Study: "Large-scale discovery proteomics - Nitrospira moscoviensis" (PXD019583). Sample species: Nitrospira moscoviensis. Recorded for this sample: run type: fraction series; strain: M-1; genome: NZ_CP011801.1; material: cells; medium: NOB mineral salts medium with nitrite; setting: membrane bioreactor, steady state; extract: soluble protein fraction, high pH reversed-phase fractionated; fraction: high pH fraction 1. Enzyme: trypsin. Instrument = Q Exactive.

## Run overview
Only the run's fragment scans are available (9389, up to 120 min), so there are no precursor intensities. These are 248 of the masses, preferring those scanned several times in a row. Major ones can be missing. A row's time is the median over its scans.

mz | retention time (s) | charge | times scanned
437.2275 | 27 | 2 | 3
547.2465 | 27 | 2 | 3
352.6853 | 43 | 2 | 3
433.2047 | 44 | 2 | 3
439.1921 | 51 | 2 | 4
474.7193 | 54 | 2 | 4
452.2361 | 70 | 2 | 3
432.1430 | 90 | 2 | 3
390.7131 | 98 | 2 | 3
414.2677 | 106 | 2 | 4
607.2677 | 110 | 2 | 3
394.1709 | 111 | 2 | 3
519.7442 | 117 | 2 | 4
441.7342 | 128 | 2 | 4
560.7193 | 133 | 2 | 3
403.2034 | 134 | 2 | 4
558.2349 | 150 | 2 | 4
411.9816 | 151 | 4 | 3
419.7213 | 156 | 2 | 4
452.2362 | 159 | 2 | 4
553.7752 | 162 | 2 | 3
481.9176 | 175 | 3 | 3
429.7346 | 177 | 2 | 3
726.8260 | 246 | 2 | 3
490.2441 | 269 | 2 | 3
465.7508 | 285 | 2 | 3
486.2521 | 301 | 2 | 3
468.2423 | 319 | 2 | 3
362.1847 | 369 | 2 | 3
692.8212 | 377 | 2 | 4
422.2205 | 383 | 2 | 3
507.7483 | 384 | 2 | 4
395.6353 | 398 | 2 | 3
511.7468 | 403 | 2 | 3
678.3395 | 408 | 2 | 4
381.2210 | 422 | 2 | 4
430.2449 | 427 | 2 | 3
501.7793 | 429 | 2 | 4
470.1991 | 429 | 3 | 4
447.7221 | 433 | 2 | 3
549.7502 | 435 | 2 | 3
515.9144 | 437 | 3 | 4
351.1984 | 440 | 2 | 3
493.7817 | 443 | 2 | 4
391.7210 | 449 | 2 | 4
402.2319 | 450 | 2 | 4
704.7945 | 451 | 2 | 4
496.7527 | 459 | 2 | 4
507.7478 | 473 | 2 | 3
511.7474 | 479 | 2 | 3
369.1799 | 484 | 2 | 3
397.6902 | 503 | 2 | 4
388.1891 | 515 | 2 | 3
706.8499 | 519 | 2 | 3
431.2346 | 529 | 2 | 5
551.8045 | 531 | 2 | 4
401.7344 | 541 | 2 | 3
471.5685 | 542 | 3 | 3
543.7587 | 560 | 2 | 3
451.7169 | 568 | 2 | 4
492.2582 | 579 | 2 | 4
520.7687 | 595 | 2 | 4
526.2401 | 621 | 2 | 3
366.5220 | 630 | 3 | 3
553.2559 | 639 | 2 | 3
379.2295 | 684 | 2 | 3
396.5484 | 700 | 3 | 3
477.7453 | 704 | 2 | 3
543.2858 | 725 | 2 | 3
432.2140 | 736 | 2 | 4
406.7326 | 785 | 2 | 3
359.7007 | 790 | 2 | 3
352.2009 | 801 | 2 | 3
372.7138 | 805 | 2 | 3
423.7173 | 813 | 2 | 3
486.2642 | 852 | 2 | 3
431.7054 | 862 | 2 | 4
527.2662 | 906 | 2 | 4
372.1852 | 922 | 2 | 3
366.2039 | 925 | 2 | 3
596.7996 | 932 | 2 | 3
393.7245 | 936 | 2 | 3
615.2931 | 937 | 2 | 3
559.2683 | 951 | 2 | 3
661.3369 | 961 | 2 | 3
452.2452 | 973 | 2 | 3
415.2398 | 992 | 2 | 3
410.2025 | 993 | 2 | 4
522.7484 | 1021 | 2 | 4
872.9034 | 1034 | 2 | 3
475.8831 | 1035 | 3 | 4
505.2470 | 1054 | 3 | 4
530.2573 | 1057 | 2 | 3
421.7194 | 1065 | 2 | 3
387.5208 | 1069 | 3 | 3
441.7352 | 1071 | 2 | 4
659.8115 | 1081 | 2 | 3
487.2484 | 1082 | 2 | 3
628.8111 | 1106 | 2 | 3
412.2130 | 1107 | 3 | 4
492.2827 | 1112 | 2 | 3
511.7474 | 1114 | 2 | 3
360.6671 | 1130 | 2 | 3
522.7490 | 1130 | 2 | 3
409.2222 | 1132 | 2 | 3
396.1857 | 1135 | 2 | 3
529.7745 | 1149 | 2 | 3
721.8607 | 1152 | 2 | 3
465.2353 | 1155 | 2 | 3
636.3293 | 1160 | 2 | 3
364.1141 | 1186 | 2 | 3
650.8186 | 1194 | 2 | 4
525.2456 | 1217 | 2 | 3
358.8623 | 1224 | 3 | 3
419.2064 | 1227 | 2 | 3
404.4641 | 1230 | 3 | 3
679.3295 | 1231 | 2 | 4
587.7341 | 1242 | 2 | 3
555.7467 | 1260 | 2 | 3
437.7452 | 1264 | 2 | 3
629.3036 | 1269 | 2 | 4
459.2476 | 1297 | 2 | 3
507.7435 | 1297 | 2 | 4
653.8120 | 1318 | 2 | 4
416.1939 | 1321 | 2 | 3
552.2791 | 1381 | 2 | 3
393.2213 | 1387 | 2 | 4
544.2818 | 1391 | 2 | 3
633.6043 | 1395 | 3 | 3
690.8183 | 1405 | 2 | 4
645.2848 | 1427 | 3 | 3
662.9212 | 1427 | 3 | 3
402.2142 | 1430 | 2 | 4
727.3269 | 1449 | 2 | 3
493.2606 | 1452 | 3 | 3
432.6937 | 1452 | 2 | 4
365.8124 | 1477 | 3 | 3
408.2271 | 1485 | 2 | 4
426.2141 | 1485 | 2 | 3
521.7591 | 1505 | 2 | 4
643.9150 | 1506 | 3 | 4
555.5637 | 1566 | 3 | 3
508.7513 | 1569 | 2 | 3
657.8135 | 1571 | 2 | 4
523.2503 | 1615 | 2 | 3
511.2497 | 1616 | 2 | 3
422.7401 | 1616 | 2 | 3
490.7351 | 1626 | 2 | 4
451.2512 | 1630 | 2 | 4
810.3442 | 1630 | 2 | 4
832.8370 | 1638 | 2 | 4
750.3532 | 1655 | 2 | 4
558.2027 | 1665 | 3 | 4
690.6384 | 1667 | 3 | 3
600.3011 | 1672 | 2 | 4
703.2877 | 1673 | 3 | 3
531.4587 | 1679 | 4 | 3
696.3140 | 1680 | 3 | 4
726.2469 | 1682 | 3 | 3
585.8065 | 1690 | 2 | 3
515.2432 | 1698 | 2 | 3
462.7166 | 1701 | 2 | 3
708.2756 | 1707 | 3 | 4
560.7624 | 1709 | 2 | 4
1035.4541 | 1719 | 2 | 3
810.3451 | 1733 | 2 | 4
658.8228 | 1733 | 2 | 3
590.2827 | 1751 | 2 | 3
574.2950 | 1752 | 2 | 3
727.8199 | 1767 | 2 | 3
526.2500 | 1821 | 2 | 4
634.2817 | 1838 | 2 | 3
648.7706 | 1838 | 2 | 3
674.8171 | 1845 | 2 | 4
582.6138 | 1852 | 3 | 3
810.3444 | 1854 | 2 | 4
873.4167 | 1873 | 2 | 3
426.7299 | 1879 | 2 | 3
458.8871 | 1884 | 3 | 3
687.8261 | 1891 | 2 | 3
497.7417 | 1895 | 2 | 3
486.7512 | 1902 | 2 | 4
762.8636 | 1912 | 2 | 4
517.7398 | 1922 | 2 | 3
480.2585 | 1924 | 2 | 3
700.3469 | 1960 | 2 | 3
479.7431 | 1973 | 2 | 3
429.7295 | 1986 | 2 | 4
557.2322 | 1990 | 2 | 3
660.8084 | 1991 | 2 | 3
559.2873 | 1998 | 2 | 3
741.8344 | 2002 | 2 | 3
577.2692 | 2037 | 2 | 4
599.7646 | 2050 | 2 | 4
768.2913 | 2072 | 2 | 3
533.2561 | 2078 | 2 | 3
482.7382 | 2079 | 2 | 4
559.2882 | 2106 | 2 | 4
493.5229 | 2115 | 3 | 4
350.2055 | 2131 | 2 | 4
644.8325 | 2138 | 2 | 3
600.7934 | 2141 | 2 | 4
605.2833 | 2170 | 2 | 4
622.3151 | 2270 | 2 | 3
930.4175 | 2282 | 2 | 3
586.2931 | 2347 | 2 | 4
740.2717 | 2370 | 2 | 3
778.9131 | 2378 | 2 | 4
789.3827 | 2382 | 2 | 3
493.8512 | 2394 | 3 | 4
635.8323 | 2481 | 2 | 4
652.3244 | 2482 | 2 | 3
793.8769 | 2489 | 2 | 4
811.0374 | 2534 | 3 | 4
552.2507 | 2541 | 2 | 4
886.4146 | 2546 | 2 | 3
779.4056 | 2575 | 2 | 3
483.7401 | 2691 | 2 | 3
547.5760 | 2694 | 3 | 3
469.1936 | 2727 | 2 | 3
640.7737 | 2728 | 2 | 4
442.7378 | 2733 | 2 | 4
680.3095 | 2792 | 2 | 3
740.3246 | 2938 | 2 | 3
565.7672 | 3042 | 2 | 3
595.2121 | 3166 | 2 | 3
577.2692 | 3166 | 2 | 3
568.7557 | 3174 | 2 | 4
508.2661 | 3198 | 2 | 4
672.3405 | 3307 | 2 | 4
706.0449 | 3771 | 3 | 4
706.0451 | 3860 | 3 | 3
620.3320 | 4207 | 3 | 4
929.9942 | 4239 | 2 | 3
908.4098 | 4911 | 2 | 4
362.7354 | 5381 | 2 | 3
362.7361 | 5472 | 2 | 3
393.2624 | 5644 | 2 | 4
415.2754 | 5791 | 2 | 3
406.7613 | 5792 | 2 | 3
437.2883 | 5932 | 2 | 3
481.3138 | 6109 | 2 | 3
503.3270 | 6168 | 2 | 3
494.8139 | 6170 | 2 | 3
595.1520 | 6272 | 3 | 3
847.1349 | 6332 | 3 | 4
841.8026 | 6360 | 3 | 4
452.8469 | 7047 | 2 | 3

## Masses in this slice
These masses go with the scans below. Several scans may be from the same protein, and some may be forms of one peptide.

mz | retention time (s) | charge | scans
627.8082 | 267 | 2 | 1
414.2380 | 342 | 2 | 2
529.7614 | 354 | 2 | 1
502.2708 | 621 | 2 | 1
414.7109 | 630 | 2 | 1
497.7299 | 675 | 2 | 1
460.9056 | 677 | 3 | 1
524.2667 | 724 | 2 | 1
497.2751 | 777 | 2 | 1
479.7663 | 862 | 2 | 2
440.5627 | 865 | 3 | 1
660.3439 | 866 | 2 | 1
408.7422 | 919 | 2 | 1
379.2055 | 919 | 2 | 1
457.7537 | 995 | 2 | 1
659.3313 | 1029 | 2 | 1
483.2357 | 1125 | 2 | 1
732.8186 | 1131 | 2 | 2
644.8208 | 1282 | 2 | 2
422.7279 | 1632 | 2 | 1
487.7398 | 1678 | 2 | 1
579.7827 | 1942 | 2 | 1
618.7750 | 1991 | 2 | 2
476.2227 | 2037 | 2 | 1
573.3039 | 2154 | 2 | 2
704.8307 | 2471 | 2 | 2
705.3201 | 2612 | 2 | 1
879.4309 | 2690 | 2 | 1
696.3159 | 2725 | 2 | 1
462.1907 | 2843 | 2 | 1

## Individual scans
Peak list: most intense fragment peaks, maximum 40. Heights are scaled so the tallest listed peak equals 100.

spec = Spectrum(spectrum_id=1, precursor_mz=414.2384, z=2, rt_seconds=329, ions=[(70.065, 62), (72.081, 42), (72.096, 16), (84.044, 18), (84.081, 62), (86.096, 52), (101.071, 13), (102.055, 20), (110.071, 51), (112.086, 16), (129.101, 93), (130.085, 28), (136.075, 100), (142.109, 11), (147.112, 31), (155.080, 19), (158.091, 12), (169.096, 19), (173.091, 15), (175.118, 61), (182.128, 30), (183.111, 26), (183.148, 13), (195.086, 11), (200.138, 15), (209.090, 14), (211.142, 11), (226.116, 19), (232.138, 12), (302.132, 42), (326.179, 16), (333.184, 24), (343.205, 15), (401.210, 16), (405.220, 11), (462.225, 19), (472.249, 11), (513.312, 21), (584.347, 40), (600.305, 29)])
Annotation: 175.118 = y1, 343.205 = y3, 513.312 = y5, 584.347 = y6, 158.091 = y1-NH3, 326.179 = y3-NH3, 226.116 = b2-H2O, 70.065 = imm(P), 84.081 = imm(K-NH3), 86.096 = imm(L/I), 112.086 = imm(R-NH3)
Peptide matches:
  DKAGIPAR, probability 95%

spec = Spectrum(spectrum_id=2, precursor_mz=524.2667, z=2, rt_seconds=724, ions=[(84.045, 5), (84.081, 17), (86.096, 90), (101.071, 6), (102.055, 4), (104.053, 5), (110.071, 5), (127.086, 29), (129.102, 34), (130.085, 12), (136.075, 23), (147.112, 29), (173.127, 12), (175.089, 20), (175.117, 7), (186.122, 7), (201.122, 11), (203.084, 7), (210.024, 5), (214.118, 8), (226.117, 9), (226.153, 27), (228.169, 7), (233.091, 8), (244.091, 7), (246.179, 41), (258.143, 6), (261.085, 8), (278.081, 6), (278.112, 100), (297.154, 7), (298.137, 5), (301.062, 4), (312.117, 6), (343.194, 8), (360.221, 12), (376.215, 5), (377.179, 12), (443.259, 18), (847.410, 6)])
Annotation: 147.112 = y1, 376.215 = y3, 847.410 = y7, 201.122 = b2, 129.102 = y1-H2O, 130.085 = y1-NH3, 258.143 = y2-NH3, 298.137 = b3-H2O, 173.127 = a2, 84.045 = imm(E-H2O), 84.081 = imm(K-NH3), 86.096 = imm(L/I), 101.071 = imm(Q), 102.055 = imm(E)
Peptide matches:
  ISDINETQK, probability 40%

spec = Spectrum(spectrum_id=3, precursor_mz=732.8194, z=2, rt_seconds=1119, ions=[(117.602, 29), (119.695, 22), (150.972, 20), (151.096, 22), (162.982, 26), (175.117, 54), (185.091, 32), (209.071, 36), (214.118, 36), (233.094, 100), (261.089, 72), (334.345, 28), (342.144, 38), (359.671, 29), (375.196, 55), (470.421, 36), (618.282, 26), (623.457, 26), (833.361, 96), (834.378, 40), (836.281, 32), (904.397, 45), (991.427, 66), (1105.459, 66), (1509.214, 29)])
Annotation: 175.117 = y1, 375.196 = y3, 618.282 = y5, 833.361 = y7, 904.397 = y8, 991.427 = y9, 1105.459 = y10, 261.089 = b2, 342.144 = b3-H2O, 233.094 = a2, 214.118 = internal VN
Peptide matches:
  EMVNSASQQDAER, probability 99%

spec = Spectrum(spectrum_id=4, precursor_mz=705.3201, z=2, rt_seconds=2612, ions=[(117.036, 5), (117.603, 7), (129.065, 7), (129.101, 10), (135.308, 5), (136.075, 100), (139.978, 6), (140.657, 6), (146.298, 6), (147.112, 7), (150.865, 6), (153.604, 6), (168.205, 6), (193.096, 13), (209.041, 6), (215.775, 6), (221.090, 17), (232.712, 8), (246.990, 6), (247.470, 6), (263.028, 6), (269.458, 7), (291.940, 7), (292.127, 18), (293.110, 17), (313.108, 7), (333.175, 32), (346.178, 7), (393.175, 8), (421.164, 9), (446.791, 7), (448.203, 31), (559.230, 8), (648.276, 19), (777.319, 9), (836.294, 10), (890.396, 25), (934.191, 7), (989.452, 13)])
Annotation: 147.112 = y1, 333.175 = y3, 448.203 = y4, 648.276 = y6, 777.319 = y7, 890.396 = y8, 129.065 = b2, 292.127 = b3, 421.164 = b4, 129.101 = y1-H2O, 559.230 = y5-H2O, 393.175 = a4, 193.096 = internal GY-CO, 221.090 = internal GY, 293.110 = internal YE, 136.075 = imm(Y)
Peptide matches:
  AGYEVLEAEN[Deamidated]GEK, probability 99%

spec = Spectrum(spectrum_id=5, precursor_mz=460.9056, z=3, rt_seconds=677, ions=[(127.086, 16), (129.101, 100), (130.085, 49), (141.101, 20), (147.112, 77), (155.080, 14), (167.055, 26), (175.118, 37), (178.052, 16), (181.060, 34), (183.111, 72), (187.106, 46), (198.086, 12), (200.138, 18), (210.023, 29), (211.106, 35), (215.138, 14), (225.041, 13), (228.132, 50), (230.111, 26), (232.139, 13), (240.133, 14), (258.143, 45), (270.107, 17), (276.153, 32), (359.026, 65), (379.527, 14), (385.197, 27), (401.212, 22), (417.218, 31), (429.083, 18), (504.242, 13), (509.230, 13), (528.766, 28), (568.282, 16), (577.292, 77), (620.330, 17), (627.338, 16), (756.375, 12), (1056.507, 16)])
Annotation: 147.112 = y1, 276.153 = y2, 627.338 = y5, 528.766 = y9²⁺, 577.292 = y10²⁺, 385.197 = y10³⁺, 228.132 = b2, 129.101 = y1-H2O, 130.085 = y1-NH3, 258.143 = y2-H2O, 568.282 = y10-H2O²⁺, 211.106 = b2-NH3, 200.138 = a2, 270.107 = internal PGD
Peptide matches:
  INPGDKEHTLEK, probability 99%

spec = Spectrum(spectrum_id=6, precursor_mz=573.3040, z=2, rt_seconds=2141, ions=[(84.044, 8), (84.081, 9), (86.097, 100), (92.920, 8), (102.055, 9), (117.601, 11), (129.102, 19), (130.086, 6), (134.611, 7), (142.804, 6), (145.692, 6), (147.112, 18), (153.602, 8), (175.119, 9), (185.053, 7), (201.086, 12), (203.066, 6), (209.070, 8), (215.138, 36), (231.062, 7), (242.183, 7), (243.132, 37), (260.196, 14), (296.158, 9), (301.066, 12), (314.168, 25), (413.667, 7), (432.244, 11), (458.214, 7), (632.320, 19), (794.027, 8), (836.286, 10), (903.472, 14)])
Annotation: 147.112 = y1, 260.196 = y2, 432.244 = y4, 632.320 = y6, 903.472 = y9, 243.132 = b2, 314.168 = b3, 129.102 = y1-H2O, 130.086 = y1-NH3, 242.183 = y2-H2O, 296.158 = b3-H2O, 215.138 = a2, 201.086 = internal EA, 84.044 = imm(E-H2O), 84.081 = imm(K-NH3), 86.097 = imm(L/I), 102.055 = imm(E)
Peptide matches:
  LEATVAEGDLK, probability 99%

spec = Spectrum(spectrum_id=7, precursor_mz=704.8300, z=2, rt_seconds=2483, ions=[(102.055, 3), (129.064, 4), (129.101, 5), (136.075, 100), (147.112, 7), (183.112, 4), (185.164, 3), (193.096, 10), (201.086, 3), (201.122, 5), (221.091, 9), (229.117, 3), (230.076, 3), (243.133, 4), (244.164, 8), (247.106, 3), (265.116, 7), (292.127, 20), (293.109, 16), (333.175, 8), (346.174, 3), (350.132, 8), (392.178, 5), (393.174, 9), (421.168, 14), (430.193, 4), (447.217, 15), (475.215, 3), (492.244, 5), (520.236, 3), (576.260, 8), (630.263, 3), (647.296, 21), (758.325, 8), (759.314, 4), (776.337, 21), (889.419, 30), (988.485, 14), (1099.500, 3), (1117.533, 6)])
Relative to scan 4, this peptide measures about 0.98 Da lighter. Recurring here: that scan's b2, b3, b4, y1 and y3. Shifted by that mass: scan 4's y4 to 447.217, y6 to 647.296, y7 to 776.337, y8 to 889.419.
Annotation: 147.112 = y1, 333.175 = y3, 447.217 = y4, 576.260 = y5, 647.296 = y6, 776.337 = y7, 889.419 = y8, 988.485 = y9, 1117.533 = y10, 129.064 = b2, 292.127 = b3, 421.168 = b4, 520.236 = b5, 129.101 = y1-H2O, 430.193 = y4-NH3, 630.263 = y6-NH3, 758.325 = y7-H2O, 759.314 = y7-NH3, 393.174 = a4, 492.244 = a5, 193.096 = internal GY-CO, 201.086 = internal EA, 201.122 = internal EV-CO, 221.091 = internal GY, 229.117 = internal EV, 243.133 = internal LE, 265.116 = internal YE-CO, 293.109 = internal YE, 350.132 = internal GYE, 392.178 = internal YEV, 102.055 = imm(E), 136.075 = imm(Y)
Peptide matches:
  AGYEVLEAENGEK, probability 99%

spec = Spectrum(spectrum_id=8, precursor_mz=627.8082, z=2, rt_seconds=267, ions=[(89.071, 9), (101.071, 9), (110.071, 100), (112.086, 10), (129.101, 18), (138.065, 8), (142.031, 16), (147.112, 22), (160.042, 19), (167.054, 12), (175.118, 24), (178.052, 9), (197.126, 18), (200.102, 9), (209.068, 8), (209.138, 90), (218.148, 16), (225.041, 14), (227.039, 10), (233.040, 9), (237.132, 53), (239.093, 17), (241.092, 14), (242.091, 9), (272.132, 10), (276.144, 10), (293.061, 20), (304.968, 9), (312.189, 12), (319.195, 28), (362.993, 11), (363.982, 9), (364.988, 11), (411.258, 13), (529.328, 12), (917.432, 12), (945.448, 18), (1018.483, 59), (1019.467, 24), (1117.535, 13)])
Annotation: 175.118 = y1, 917.432 = y9, 1018.483 = y10, 237.132 = b2, 272.132 = y2-NH3, 209.138 = a2, 101.071 = imm(Q), 110.071 = imm(H), 112.086 = imm(R-NH3)
Peptide matches:
  HVTGSQGEAVNR, probability 90%

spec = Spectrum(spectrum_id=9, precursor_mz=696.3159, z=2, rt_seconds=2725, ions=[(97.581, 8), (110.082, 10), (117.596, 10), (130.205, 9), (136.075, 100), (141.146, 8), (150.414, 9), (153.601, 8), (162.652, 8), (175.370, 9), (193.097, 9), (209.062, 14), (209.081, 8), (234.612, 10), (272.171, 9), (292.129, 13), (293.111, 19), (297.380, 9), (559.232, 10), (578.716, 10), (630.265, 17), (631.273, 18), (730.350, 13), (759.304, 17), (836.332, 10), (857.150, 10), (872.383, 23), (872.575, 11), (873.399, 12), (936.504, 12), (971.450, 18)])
Compared with scan 7, the neutral mass is about 17.03 Da lighter. Recurring here: that scan's b3. Moved by the same mass: that scan's y5 to 559.232, y6 to 630.265, y7 to 759.304, y8 to 872.383, y9 to 971.450.
Annotation: 559.232 = y5, 630.265 = y6, 759.304 = y7, 872.383 = y8, 971.450 = y9, 292.129 = b3, 293.111 = internal YE, 136.075 = imm(Y)
Peptide matches:
  AGYEVLEAEN[Ammonia-loss]GEK, probability 70%

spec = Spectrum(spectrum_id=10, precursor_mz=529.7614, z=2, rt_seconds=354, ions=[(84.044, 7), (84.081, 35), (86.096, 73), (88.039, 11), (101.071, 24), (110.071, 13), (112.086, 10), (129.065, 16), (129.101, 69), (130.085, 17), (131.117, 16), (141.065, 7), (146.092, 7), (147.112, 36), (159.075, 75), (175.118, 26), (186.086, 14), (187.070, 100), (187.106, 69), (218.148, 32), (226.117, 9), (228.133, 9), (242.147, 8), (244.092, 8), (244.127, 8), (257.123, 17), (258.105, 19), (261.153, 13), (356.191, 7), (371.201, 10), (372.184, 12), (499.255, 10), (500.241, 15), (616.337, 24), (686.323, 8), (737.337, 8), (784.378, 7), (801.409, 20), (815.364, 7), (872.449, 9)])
Annotation: 147.112 = y1, 261.153 = y2, 616.337 = y5, 801.409 = y7, 872.449 = y8, 187.070 = b2, 258.105 = b3, 129.101 = y1-H2O, 130.085 = y1-NH3, 244.127 = y2-NH3, 371.201 = y3-H2O, 372.184 = y3-NH3, 499.255 = y4-H2O, 500.241 = y4-NH3, 784.378 = y7-NH3, 88.039 = a1, 159.075 = a2, 129.065 = internal AG, 186.086 = internal GQ, 228.133 = internal QV, 257.123 = internal QQ, 356.191 = internal QVQ, 84.044 = imm(Q-NH3), 84.081 = imm(K-NH3), 101.071 = imm(Q)
Peptide matches:
  DAAGQVQQNK, probability 99%

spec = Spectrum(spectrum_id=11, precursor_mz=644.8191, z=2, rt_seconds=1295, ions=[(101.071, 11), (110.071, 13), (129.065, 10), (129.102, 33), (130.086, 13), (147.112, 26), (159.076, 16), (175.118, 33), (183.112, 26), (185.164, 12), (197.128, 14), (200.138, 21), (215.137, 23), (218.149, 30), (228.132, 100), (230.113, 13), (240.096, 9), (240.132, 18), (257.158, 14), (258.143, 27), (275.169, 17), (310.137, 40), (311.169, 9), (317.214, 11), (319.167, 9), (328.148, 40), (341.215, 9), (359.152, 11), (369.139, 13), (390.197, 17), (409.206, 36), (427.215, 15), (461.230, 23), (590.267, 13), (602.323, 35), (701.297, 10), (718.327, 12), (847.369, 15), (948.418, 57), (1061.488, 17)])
Annotation: 147.112 = y1, 275.169 = y2, 390.197 = y3, 461.230 = y4, 590.267 = y5, 718.327 = y6, 847.369 = y7, 948.418 = y8, 129.065 = b2, 228.132 = b3, 341.215 = b4, 129.102 = y1-H2O, 130.086 = y1-NH3, 257.158 = y2-H2O, 258.143 = y2-NH3, 701.297 = y6-NH3, 101.071 = a2, 200.138 = a3, 197.128 = internal IT-H2O, 215.137 = internal IT, 359.152 = internal TEQ
Peptide matches:
  AGVITEQEADQK, probability 99%

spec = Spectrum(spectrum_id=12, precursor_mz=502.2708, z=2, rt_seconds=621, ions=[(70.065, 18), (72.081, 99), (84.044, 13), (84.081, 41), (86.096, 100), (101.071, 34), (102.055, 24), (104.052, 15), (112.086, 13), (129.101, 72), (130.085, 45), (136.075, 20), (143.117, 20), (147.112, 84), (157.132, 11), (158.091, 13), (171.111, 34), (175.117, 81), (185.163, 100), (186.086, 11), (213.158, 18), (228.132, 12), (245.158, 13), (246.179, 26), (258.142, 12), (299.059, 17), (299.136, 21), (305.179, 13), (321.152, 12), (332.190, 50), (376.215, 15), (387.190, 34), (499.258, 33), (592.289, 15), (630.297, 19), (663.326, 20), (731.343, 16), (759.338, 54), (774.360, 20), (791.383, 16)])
Annotation: 147.112 = y1, 305.179 = y3, 376.215 = y4, 592.289 = y6, 663.326 = y7, 791.383 = y8, 213.158 = b2, 129.101 = y1-H2O, 130.085 = y1-NH3, 774.360 = y8-NH3, 387.190 = y8-H2O²⁺, 185.163 = a2, 228.132 = internal VQ, 72.081 = imm(V), 84.044 = imm(E-H2O), 84.081 = imm(K-NH3), 86.096 = imm(L/I), 101.071 = imm(Q), 102.055 = imm(E)
Peptide matches:
  LVQASEASAK, probability 99%

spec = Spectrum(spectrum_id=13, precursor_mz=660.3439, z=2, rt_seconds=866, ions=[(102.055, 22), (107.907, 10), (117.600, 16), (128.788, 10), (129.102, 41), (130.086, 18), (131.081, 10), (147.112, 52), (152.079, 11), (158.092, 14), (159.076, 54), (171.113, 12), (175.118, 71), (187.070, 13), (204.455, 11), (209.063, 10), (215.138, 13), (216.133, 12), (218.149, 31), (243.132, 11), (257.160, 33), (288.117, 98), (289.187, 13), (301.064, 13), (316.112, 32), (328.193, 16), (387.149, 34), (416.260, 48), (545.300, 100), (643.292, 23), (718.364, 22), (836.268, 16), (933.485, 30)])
Annotation: 147.112 = y1, 218.149 = y2, 289.187 = y3, 718.364 = y7, 159.076 = b2, 288.117 = b3, 129.102 = y1-H2O, 130.086 = y1-NH3, 131.081 = a2, 102.055 = imm(E)
Peptide matches:
  TGEVSKSDLNAAK, probability 90%

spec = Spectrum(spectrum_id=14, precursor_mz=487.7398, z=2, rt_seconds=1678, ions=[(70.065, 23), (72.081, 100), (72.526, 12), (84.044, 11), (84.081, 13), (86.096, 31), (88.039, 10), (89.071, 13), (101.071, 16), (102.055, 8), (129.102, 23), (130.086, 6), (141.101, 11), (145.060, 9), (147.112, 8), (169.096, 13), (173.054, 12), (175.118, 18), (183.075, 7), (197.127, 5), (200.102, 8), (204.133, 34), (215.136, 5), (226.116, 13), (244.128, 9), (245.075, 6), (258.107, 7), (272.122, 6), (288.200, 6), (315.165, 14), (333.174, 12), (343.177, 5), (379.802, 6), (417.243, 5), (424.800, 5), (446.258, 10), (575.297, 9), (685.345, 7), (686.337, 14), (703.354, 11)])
Annotation: 147.112 = y1, 204.133 = y2, 333.174 = y3, 446.258 = y4, 575.297 = y5, 703.354 = y6, 173.054 = b2, 272.122 = b3, 129.102 = y1-H2O, 130.086 = y1-NH3, 315.165 = y3-H2O, 685.345 = y6-H2O, 686.337 = y6-NH3, 343.177 = y6-H2O²⁺, 88.039 = a1, 145.060 = a2, 244.128 = a3, 258.107 = internal QE, 72.081 = imm(V), 84.044 = imm(E-H2O), 84.081 = imm(K-NH3), 86.096 = imm(L/I), 101.071 = imm(Q), 102.055 = imm(E)
Peptide matches:
  DGVQELEGK, probability 99%

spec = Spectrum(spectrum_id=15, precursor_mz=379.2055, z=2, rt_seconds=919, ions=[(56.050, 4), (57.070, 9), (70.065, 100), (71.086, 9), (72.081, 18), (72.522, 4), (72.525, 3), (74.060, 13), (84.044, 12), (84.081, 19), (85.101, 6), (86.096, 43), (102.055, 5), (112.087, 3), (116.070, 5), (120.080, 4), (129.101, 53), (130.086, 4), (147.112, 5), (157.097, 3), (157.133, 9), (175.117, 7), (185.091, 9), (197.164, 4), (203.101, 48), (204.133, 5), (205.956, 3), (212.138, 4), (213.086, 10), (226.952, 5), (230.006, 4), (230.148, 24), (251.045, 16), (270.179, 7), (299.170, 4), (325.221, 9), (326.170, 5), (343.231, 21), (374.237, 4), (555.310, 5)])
Annotation: 203.101 = y2, 230.148 = b2, 343.231 = b3, 555.310 = b5, 185.091 = y2-H2O, 212.138 = b2-H2O, 325.221 = b3-H2O, 74.060 = a1, 213.086 = internal PD, 326.170 = internal IPD, 70.065 = imm(P), 84.081 = imm(K-NH3), 86.096 = imm(L/I)
Peptide matches:
  TKIPDPS, probability 80%

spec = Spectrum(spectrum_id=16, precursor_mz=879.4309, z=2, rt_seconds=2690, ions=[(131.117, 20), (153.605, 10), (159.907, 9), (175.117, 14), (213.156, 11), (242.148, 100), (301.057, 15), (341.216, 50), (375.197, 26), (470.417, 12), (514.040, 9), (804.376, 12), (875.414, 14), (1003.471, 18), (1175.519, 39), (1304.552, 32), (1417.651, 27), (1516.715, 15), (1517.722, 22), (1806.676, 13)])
Annotation: 175.117 = y1, 375.197 = y3, 804.376 = y7, 875.414 = y8, 1003.471 = y9, 1175.519 = y11, 1304.552 = y12, 1417.651 = y13, 1516.715 = y14, 242.148 = b2, 341.216 = b3, 213.156 = internal VI, 1517.722 = y14 M+1
Peptide matches:
  IQVIEGDQATVNDAER, probability 99%

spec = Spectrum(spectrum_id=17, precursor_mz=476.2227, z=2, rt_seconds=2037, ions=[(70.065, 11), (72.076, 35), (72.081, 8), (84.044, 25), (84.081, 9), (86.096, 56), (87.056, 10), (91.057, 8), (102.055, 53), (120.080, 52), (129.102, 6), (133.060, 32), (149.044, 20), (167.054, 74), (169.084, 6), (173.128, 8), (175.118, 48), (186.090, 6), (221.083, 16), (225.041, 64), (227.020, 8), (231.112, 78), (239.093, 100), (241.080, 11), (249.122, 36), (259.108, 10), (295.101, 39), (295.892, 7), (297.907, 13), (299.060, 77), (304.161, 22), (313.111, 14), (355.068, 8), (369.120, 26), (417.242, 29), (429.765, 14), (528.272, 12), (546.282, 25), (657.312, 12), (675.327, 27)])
Annotation: 175.118 = y1, 304.161 = y2, 417.242 = y3, 546.282 = y4, 675.327 = y5, 528.272 = y4-H2O, 657.312 = y5-H2O, 259.108 = b2-H2O, 102.055 = a1, 249.122 = a2, 84.044 = imm(E-H2O), 86.096 = imm(L/I), 120.080 = imm(F)
Peptide matches:
  EFEELER, probability 99%

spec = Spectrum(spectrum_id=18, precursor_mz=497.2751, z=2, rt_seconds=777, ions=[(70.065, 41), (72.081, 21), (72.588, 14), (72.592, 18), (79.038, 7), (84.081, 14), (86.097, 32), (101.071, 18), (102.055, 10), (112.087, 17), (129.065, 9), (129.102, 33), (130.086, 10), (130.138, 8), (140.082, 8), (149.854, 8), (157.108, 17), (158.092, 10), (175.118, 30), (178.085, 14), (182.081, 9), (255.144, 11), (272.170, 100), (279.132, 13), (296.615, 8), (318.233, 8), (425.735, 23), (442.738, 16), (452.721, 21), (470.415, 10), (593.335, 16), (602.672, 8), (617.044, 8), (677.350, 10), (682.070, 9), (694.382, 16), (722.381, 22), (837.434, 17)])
Annotation: 175.118 = y1, 272.170 = y2, 837.434 = y7, 593.335 = b5, 722.381 = b6, 157.108 = y1-H2O, 158.092 = y1-NH3, 255.144 = y2-NH3, 694.382 = a6, 70.065 = imm(P), 86.097 = imm(L/I), 102.055 = imm(E), 112.087 = imm(R-NH3)
Peptide matches:
  RPIPEEPR, probability 99%

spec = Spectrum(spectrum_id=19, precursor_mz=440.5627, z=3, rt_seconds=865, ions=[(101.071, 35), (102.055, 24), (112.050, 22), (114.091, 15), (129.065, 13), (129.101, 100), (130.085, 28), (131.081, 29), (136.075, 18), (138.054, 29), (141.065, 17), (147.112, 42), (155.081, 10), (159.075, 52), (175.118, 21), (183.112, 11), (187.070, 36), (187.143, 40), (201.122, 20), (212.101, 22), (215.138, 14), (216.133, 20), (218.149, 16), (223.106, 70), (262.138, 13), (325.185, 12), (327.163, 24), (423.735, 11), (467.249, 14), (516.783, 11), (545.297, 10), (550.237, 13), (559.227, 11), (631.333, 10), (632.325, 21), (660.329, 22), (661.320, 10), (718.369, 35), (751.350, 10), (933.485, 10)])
The same neutral mass as scan 13, at another charge and at about the same time. The peaks in common include that scan's b2, y1, y2 and y7.
Annotation: 147.112 = y1, 218.149 = y2, 631.333 = y6, 718.369 = y7, 423.735 = y8²⁺, 933.485 = y9, 467.249 = y9²⁺, 516.783 = y10²⁺, 159.075 = b2, 129.101 = y1-H2O, 130.085 = y1-NH3, 201.122 = y2-NH3, 141.065 = b2-H2O, 131.081 = a2, 102.055 = imm(E)
Peptide matches:
  TGEVSKSDLNAAK, probability 99%

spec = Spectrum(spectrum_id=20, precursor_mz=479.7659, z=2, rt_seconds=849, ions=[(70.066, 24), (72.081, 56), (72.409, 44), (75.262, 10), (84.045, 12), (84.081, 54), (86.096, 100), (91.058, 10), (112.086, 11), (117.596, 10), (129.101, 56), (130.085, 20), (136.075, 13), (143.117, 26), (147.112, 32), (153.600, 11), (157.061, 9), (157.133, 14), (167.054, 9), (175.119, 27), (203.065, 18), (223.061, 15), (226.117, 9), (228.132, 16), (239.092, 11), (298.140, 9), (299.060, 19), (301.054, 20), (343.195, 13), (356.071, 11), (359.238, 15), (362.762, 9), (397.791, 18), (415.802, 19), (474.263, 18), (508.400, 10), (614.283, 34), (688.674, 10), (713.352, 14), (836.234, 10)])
Annotation: no assignments
Peptide matches: unidentified

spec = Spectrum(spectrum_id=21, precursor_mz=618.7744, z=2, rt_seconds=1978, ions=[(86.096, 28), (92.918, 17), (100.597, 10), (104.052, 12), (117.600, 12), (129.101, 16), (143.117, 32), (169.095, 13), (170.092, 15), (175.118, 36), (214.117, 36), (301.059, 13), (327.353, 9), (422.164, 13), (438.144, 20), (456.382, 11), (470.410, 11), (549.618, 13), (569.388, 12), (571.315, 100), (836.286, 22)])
Annotation: no assignments
Peptide matches: unassigned

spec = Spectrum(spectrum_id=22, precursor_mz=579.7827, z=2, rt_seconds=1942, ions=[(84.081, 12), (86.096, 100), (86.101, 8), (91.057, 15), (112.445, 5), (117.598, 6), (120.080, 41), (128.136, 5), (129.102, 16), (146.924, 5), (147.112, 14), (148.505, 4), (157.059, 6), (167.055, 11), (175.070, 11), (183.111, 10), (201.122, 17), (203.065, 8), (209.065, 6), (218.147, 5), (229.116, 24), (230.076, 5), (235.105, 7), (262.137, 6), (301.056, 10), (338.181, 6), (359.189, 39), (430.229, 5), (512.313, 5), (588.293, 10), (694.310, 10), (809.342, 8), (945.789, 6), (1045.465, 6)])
Annotation: 147.112 = y1, 262.137 = y2, 359.189 = y3, 430.229 = y4, 588.293 = y6, 1045.465 = y10, 229.116 = b2, 129.102 = y1-H2O, 201.122 = a2, 230.076 = internal ND, 84.081 = imm(K-NH3), 86.096 = imm(L/I)
Peptide matches:
  IDLNDTGAPDK, probability 99%

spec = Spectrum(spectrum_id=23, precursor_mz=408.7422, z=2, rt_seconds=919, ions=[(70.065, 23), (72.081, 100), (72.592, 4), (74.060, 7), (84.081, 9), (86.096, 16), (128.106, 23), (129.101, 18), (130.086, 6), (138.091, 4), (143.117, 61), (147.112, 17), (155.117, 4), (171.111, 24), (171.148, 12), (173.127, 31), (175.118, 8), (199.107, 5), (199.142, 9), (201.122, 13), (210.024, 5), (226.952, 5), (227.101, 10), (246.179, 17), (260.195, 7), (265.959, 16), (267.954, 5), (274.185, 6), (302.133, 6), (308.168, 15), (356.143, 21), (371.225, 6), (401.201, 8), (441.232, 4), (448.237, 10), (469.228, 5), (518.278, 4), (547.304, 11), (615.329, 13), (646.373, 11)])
Annotation: 147.112 = y1, 246.179 = y2, 448.237 = y4, 547.304 = y5, 646.373 = y6, 171.111 = b2, 129.101 = y1-H2O, 130.086 = y1-NH3, 143.117 = a2, 171.148 = internal VV-CO, 199.142 = internal VV, 302.133 = internal VSD, 401.201 = internal VVSD, 72.081 = imm(V), 84.081 = imm(K-NH3)
Peptide matches:
  AVVVSDVK, probability 99%

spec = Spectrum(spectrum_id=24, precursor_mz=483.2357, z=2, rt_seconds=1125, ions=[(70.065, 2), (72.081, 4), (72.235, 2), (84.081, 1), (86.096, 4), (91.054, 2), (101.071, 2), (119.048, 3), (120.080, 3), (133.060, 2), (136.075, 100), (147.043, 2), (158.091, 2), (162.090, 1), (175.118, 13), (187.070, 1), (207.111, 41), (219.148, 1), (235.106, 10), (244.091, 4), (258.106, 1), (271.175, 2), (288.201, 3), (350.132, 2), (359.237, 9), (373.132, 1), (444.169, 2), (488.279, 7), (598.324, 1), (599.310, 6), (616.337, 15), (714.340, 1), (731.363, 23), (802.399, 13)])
Annotation: 175.118 = y1, 288.201 = y2, 359.237 = y3, 488.279 = y4, 616.337 = y5, 731.363 = y6, 802.399 = y7, 235.106 = b2, 350.132 = b3, 158.091 = y1-NH3, 271.175 = y2-NH3, 598.324 = y5-H2O, 599.310 = y5-NH3, 714.340 = y6-NH3, 207.111 = a2, 187.070 = internal AD, 244.091 = internal DQ, 258.106 = internal QE, 373.132 = internal DQE, 444.169 = internal ADQE, 86.096 = imm(L/I), 101.071 = imm(Q), 136.075 = imm(Y)
Peptide matches:
  YADQEAIR, probability 99%

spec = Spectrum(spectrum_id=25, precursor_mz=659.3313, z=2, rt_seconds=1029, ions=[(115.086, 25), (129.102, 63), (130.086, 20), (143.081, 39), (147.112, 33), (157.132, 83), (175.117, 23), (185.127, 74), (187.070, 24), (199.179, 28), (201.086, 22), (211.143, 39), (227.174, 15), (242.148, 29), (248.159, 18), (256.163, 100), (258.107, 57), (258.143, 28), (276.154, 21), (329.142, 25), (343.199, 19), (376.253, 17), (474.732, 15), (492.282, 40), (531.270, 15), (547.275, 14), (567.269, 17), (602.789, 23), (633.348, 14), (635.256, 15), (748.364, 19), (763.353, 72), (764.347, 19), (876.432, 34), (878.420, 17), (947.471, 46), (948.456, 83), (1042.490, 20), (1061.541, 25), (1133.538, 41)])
Annotation: 147.112 = y1, 276.154 = y2, 547.275 = y4, 763.353 = y6, 876.432 = y7, 947.471 = y8, 1133.538 = y10, 567.269 = y10²⁺, 602.789 = y11²⁺, 185.127 = b2, 242.148 = b3, 129.102 = y1-H2O, 130.086 = y1-NH3, 258.143 = y2-H2O, 157.132 = a2, 187.070 = internal GE, 201.086 = internal EA, 258.107 = internal AGE, 329.142 = internal AGEA
Peptide matches:
  LAGEAISERDEK, probability 99%

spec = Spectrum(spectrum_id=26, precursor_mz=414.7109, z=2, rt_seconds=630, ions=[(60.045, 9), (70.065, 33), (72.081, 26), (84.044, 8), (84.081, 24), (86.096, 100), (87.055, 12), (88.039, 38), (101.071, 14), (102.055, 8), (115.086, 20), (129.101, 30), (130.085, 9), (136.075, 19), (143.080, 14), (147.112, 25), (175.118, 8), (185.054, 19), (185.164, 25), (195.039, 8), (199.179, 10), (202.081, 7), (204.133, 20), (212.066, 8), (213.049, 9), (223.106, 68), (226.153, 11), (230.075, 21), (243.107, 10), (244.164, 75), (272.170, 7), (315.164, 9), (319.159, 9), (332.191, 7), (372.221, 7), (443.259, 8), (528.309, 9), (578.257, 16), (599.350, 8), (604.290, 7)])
Annotation: 147.112 = y1, 244.164 = y2, 528.309 = y5, 599.350 = y6, 230.075 = b2, 129.101 = y1-H2O, 130.085 = y1-NH3, 226.153 = y2-H2O, 212.066 = b2-H2O, 213.049 = b2-NH3, 88.039 = a1, 202.081 = a2, 243.107 = internal NAG, 70.065 = imm(P), 84.081 = imm(K-NH3), 86.096 = imm(L/I), 87.055 = imm(N)
Peptide matches:
  DNAGNIPK, probability 99%

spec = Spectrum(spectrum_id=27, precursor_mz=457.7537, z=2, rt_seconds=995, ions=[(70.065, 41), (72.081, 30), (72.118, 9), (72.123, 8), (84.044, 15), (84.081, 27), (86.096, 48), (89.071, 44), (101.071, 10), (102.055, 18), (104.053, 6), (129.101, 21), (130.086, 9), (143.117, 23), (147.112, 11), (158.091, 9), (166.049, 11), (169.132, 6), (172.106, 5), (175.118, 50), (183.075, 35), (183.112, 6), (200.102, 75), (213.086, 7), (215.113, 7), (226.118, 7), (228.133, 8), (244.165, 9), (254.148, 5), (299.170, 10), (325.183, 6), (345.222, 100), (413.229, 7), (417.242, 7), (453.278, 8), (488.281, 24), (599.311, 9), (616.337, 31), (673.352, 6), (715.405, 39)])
Annotation: 175.118 = y1, 417.242 = y3, 488.281 = y4, 616.337 = y5, 715.405 = y6, 200.102 = b2, 299.170 = b3, 158.091 = y1-NH3, 599.311 = y5-NH3, 413.229 = y7-H2O²⁺, 183.075 = b2-NH3, 172.106 = a2, 228.133 = internal QV, 72.081 = imm(V), 84.044 = imm(E-H2O), 86.096 = imm(L/I), 101.071 = imm(Q), 102.055 = imm(E)
Peptide matches:
  AQVQALER, probability 99%

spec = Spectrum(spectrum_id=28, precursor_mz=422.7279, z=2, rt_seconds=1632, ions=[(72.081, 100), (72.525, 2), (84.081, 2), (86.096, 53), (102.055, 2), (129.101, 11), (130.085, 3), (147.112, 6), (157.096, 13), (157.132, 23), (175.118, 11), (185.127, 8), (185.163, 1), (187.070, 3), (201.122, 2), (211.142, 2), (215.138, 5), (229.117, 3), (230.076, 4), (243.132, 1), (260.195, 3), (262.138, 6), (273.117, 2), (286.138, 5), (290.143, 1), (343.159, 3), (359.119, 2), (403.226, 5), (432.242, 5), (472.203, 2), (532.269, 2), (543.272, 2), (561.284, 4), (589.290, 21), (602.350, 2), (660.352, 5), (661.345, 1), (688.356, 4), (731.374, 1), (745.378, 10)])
Annotation: 175.118 = y1, 290.143 = y2, 403.226 = y3, 532.269 = y4, 589.290 = y5, 688.356 = y6, 745.378 = y7, 157.096 = b2, 273.117 = y2-NH3, 129.101 = a2, 187.070 = internal GE, 201.122 = internal LD-CO, 215.138 = internal EL-CO, 229.117 = internal LD, 243.132 = internal EL, 286.138 = internal VGE, 343.159 = internal GVGE, 72.081 = imm(V), 86.096 = imm(L/I), 102.055 = imm(E)
Peptide matches:
  VGVGELDR, probability 99%

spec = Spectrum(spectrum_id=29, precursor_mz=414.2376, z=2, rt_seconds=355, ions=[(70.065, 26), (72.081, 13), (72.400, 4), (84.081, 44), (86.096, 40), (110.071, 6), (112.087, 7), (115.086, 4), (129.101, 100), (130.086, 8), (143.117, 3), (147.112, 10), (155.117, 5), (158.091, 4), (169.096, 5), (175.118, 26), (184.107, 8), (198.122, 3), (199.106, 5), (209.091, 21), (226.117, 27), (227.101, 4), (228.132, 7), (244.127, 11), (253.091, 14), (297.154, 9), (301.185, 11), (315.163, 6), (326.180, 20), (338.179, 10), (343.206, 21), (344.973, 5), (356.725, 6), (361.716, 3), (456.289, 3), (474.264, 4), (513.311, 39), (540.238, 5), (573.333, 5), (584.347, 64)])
The same precursor as scan 1 and at about the same time. Recurring here: scan 1's y1, y3, y5 and y6.
Annotation: 175.118 = y1, 343.206 = y3, 456.289 = y4, 513.311 = y5, 584.347 = y6, 356.725 = y7²⁺, 244.127 = b2, 315.163 = b3, 158.091 = y1-NH3, 326.180 = y3-NH3, 226.117 = b2-H2O, 227.101 = b2-NH3, 297.154 = b3-H2O, 169.096 = internal PA, 70.065 = imm(P), 84.081 = imm(K-NH3), 86.096 = imm(L/I), 112.087 = imm(R-NH3)
Peptide matches:
  DKAGIPAR, probability 99%

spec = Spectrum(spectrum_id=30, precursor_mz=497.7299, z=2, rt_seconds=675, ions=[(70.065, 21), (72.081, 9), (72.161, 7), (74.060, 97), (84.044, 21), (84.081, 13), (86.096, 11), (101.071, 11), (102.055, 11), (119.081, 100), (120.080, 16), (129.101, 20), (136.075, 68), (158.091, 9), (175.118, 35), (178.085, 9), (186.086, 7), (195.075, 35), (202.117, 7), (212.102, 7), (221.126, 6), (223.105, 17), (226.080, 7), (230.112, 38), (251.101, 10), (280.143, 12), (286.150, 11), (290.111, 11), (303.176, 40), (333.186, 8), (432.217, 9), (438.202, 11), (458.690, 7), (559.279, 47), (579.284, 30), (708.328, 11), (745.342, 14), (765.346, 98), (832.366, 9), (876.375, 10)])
Annotation: 175.118 = y1, 303.176 = y2, 432.217 = y3, 579.284 = y4, 708.328 = y5, 765.346 = y6, 230.112 = b2, 158.091 = y1-NH3, 286.150 = y2-NH3, 876.375 = y7-NH3, 438.202 = y7-H2O²⁺, 212.102 = b2-H2O, 74.060 = a1, 202.117 = a2, 186.086 = internal QG, 84.044 = imm(E-H2O), 101.071 = imm(Q), 102.055 = imm(E), 120.080 = imm(F)
Peptide matches:
  TQGEFEQR, probability 99%

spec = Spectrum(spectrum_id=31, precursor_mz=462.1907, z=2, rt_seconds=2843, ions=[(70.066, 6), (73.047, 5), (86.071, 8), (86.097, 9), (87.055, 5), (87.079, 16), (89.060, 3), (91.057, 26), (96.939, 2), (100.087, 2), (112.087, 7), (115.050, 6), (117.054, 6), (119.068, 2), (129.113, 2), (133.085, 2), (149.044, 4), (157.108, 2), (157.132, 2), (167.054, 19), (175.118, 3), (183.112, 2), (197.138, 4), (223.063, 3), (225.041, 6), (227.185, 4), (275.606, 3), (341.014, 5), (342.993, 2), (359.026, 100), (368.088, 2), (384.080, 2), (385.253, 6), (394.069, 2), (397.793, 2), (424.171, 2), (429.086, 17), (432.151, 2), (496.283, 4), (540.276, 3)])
Annotation: no assignments
Peptide matches: unidentified

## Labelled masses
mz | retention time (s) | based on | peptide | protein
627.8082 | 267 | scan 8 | HVTGSQGEAVNR | Putative membrane protein (A0A0K2GFV9)
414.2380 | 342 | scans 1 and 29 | DKAGIPAR | rplB
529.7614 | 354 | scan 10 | DAAGQVQQNK | Radical SAM core domain-containing protein (A0A0K2GBA0)
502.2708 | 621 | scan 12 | LVQASEASAK | Putative membrane protein (A0A0K2GFV9)
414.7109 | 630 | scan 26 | DNAGNIPK | glgX
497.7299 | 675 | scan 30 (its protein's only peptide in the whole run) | TQGEFEQR | cfp (rests on one peptide)
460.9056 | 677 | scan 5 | INPGDKEHTLEK | UDP-glucose/GDP-mannose dehydrogenase family protein (A0A0K2GGL3)
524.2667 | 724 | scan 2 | ISDINETQK (only a guess) | bcp3, if the peptide is right
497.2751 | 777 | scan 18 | RPIPEEPR | DNA-binding protein Fis / transcriptional regulator, Fis family (A0A0K2G7P6)
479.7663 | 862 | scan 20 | unassigned | -
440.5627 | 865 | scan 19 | TGEVSKSDLNAAK | UDP-glucose/GDP-mannose dehydrogenase family protein (A0A0K2GGL3)
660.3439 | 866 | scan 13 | TGEVSKSDLNAAK | UDP-glucose/GDP-mannose dehydrogenase family protein (A0A0K2GGL3)
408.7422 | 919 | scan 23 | AVVVSDVK | Polysaccharide lyase-like protein (A0A0K2GFX5)
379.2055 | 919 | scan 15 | TKIPDPS (uncertain) | Polysaccharide lyase-like protein (A0A0K2GFX5), if the peptide is right
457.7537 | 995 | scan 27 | AQVQALER | hypB
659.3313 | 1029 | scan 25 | LAGEAISERDEK | glgX
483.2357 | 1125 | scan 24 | YADQEAIR | Uncharacterized protein (A0A0K2G9C6)
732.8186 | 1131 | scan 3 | EMVNSASQQDAER | Putative membrane protein (A0A0K2GFV9)
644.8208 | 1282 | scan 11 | AGVITEQEADQK | Radical SAM core domain-containing protein (A0A0K2GBA0)
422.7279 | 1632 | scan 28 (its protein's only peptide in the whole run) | VGVGELDR | Cysteine-rich CWC (A0A0K2GBD0) (rests on one peptide)
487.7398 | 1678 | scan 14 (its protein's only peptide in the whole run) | DGVQELEGK | Cell division protein FtsX (A0A0K2GH69) (rests on one peptide)
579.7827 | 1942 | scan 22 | IDLNDTGAPDK | Uncharacterized protein (A0A0K2G9C6)
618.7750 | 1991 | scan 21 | unassigned | -
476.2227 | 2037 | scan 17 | EFEELER | DNA-binding protein Fis / transcriptional regulator, Fis family (A0A0K2G7P6)
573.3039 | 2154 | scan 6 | LEATVAEGDLK | RND-type efflux transporter, membrane-fusion protein (A0A0K2GHE9)
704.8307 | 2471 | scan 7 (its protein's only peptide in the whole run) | AGYEVLEAENGEK | Putative Response regulator, CheY-like (A0A0K2GHP0) (rests on one peptide)
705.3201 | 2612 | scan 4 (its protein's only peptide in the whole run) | AGYEVLEAEN[Deamidated]GEK | Putative Response regulator, CheY-like (A0A0K2GHP0) (rests on one peptide)
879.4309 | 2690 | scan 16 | IQVIEGDQATVNDAER | hypB
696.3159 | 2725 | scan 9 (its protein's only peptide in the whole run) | AGYEVLEAEN[Ammonia-loss]GEK (uncertain) | Putative Response regulator, CheY-like (A0A0K2GHP0), if the peptide is right (rests on one peptide)
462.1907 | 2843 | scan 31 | unassigned | -

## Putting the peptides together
- Scans 3, 8 and 12: 3 peptides of Putative membrane protein (NITMOv2_3347, A0A0K2GFV9). These scans cover residues 223-232, 292-303 and 427-439 of its 656 residues.
- Scans 5, 13 and 19: 2 peptides of UDP-glucose/GDP-mannose dehydrogenase family protein (NITMOv2_3370, A0A0K2GGL3). These scans cover residues 51-63 and 155-166 of its 431 residues.
- Scans 10 and 11: 2 peptides of Radical SAM core domain-containing protein (NITMOv2_1729, A0A0K2GBA0). These scans cover residues 95-106 and 305-314 of its 650 residues.
- Scans 16 and 27: 2 peptides of Hydrogenase nickel incorporation protein (hypB, A0A088ND36). These scans cover residues 95-110 and 247-254 of its 258 residues.
- Scans 17 and 18: 2 peptides of DNA-binding protein Fis / transcriptional regulator, Fis family (NITMOv2_0458, A0A0K2G7P6). These scans cover residues 145-152 and 597-603 of its 647 residues.
- Scans 22 and 24: 2 peptides of Uncharacterized protein (NITMOv2_1109, A0A0K2G9C6). These scans cover residues 136-143 and 175-185 of its 205 residues.
- Scans 25 and 26: 2 peptides of Glycogen operon protein GlgX-like protein (glgX, A0A0K2GH55). These scans cover residues 135-142 and 631-642 of its 715 residues.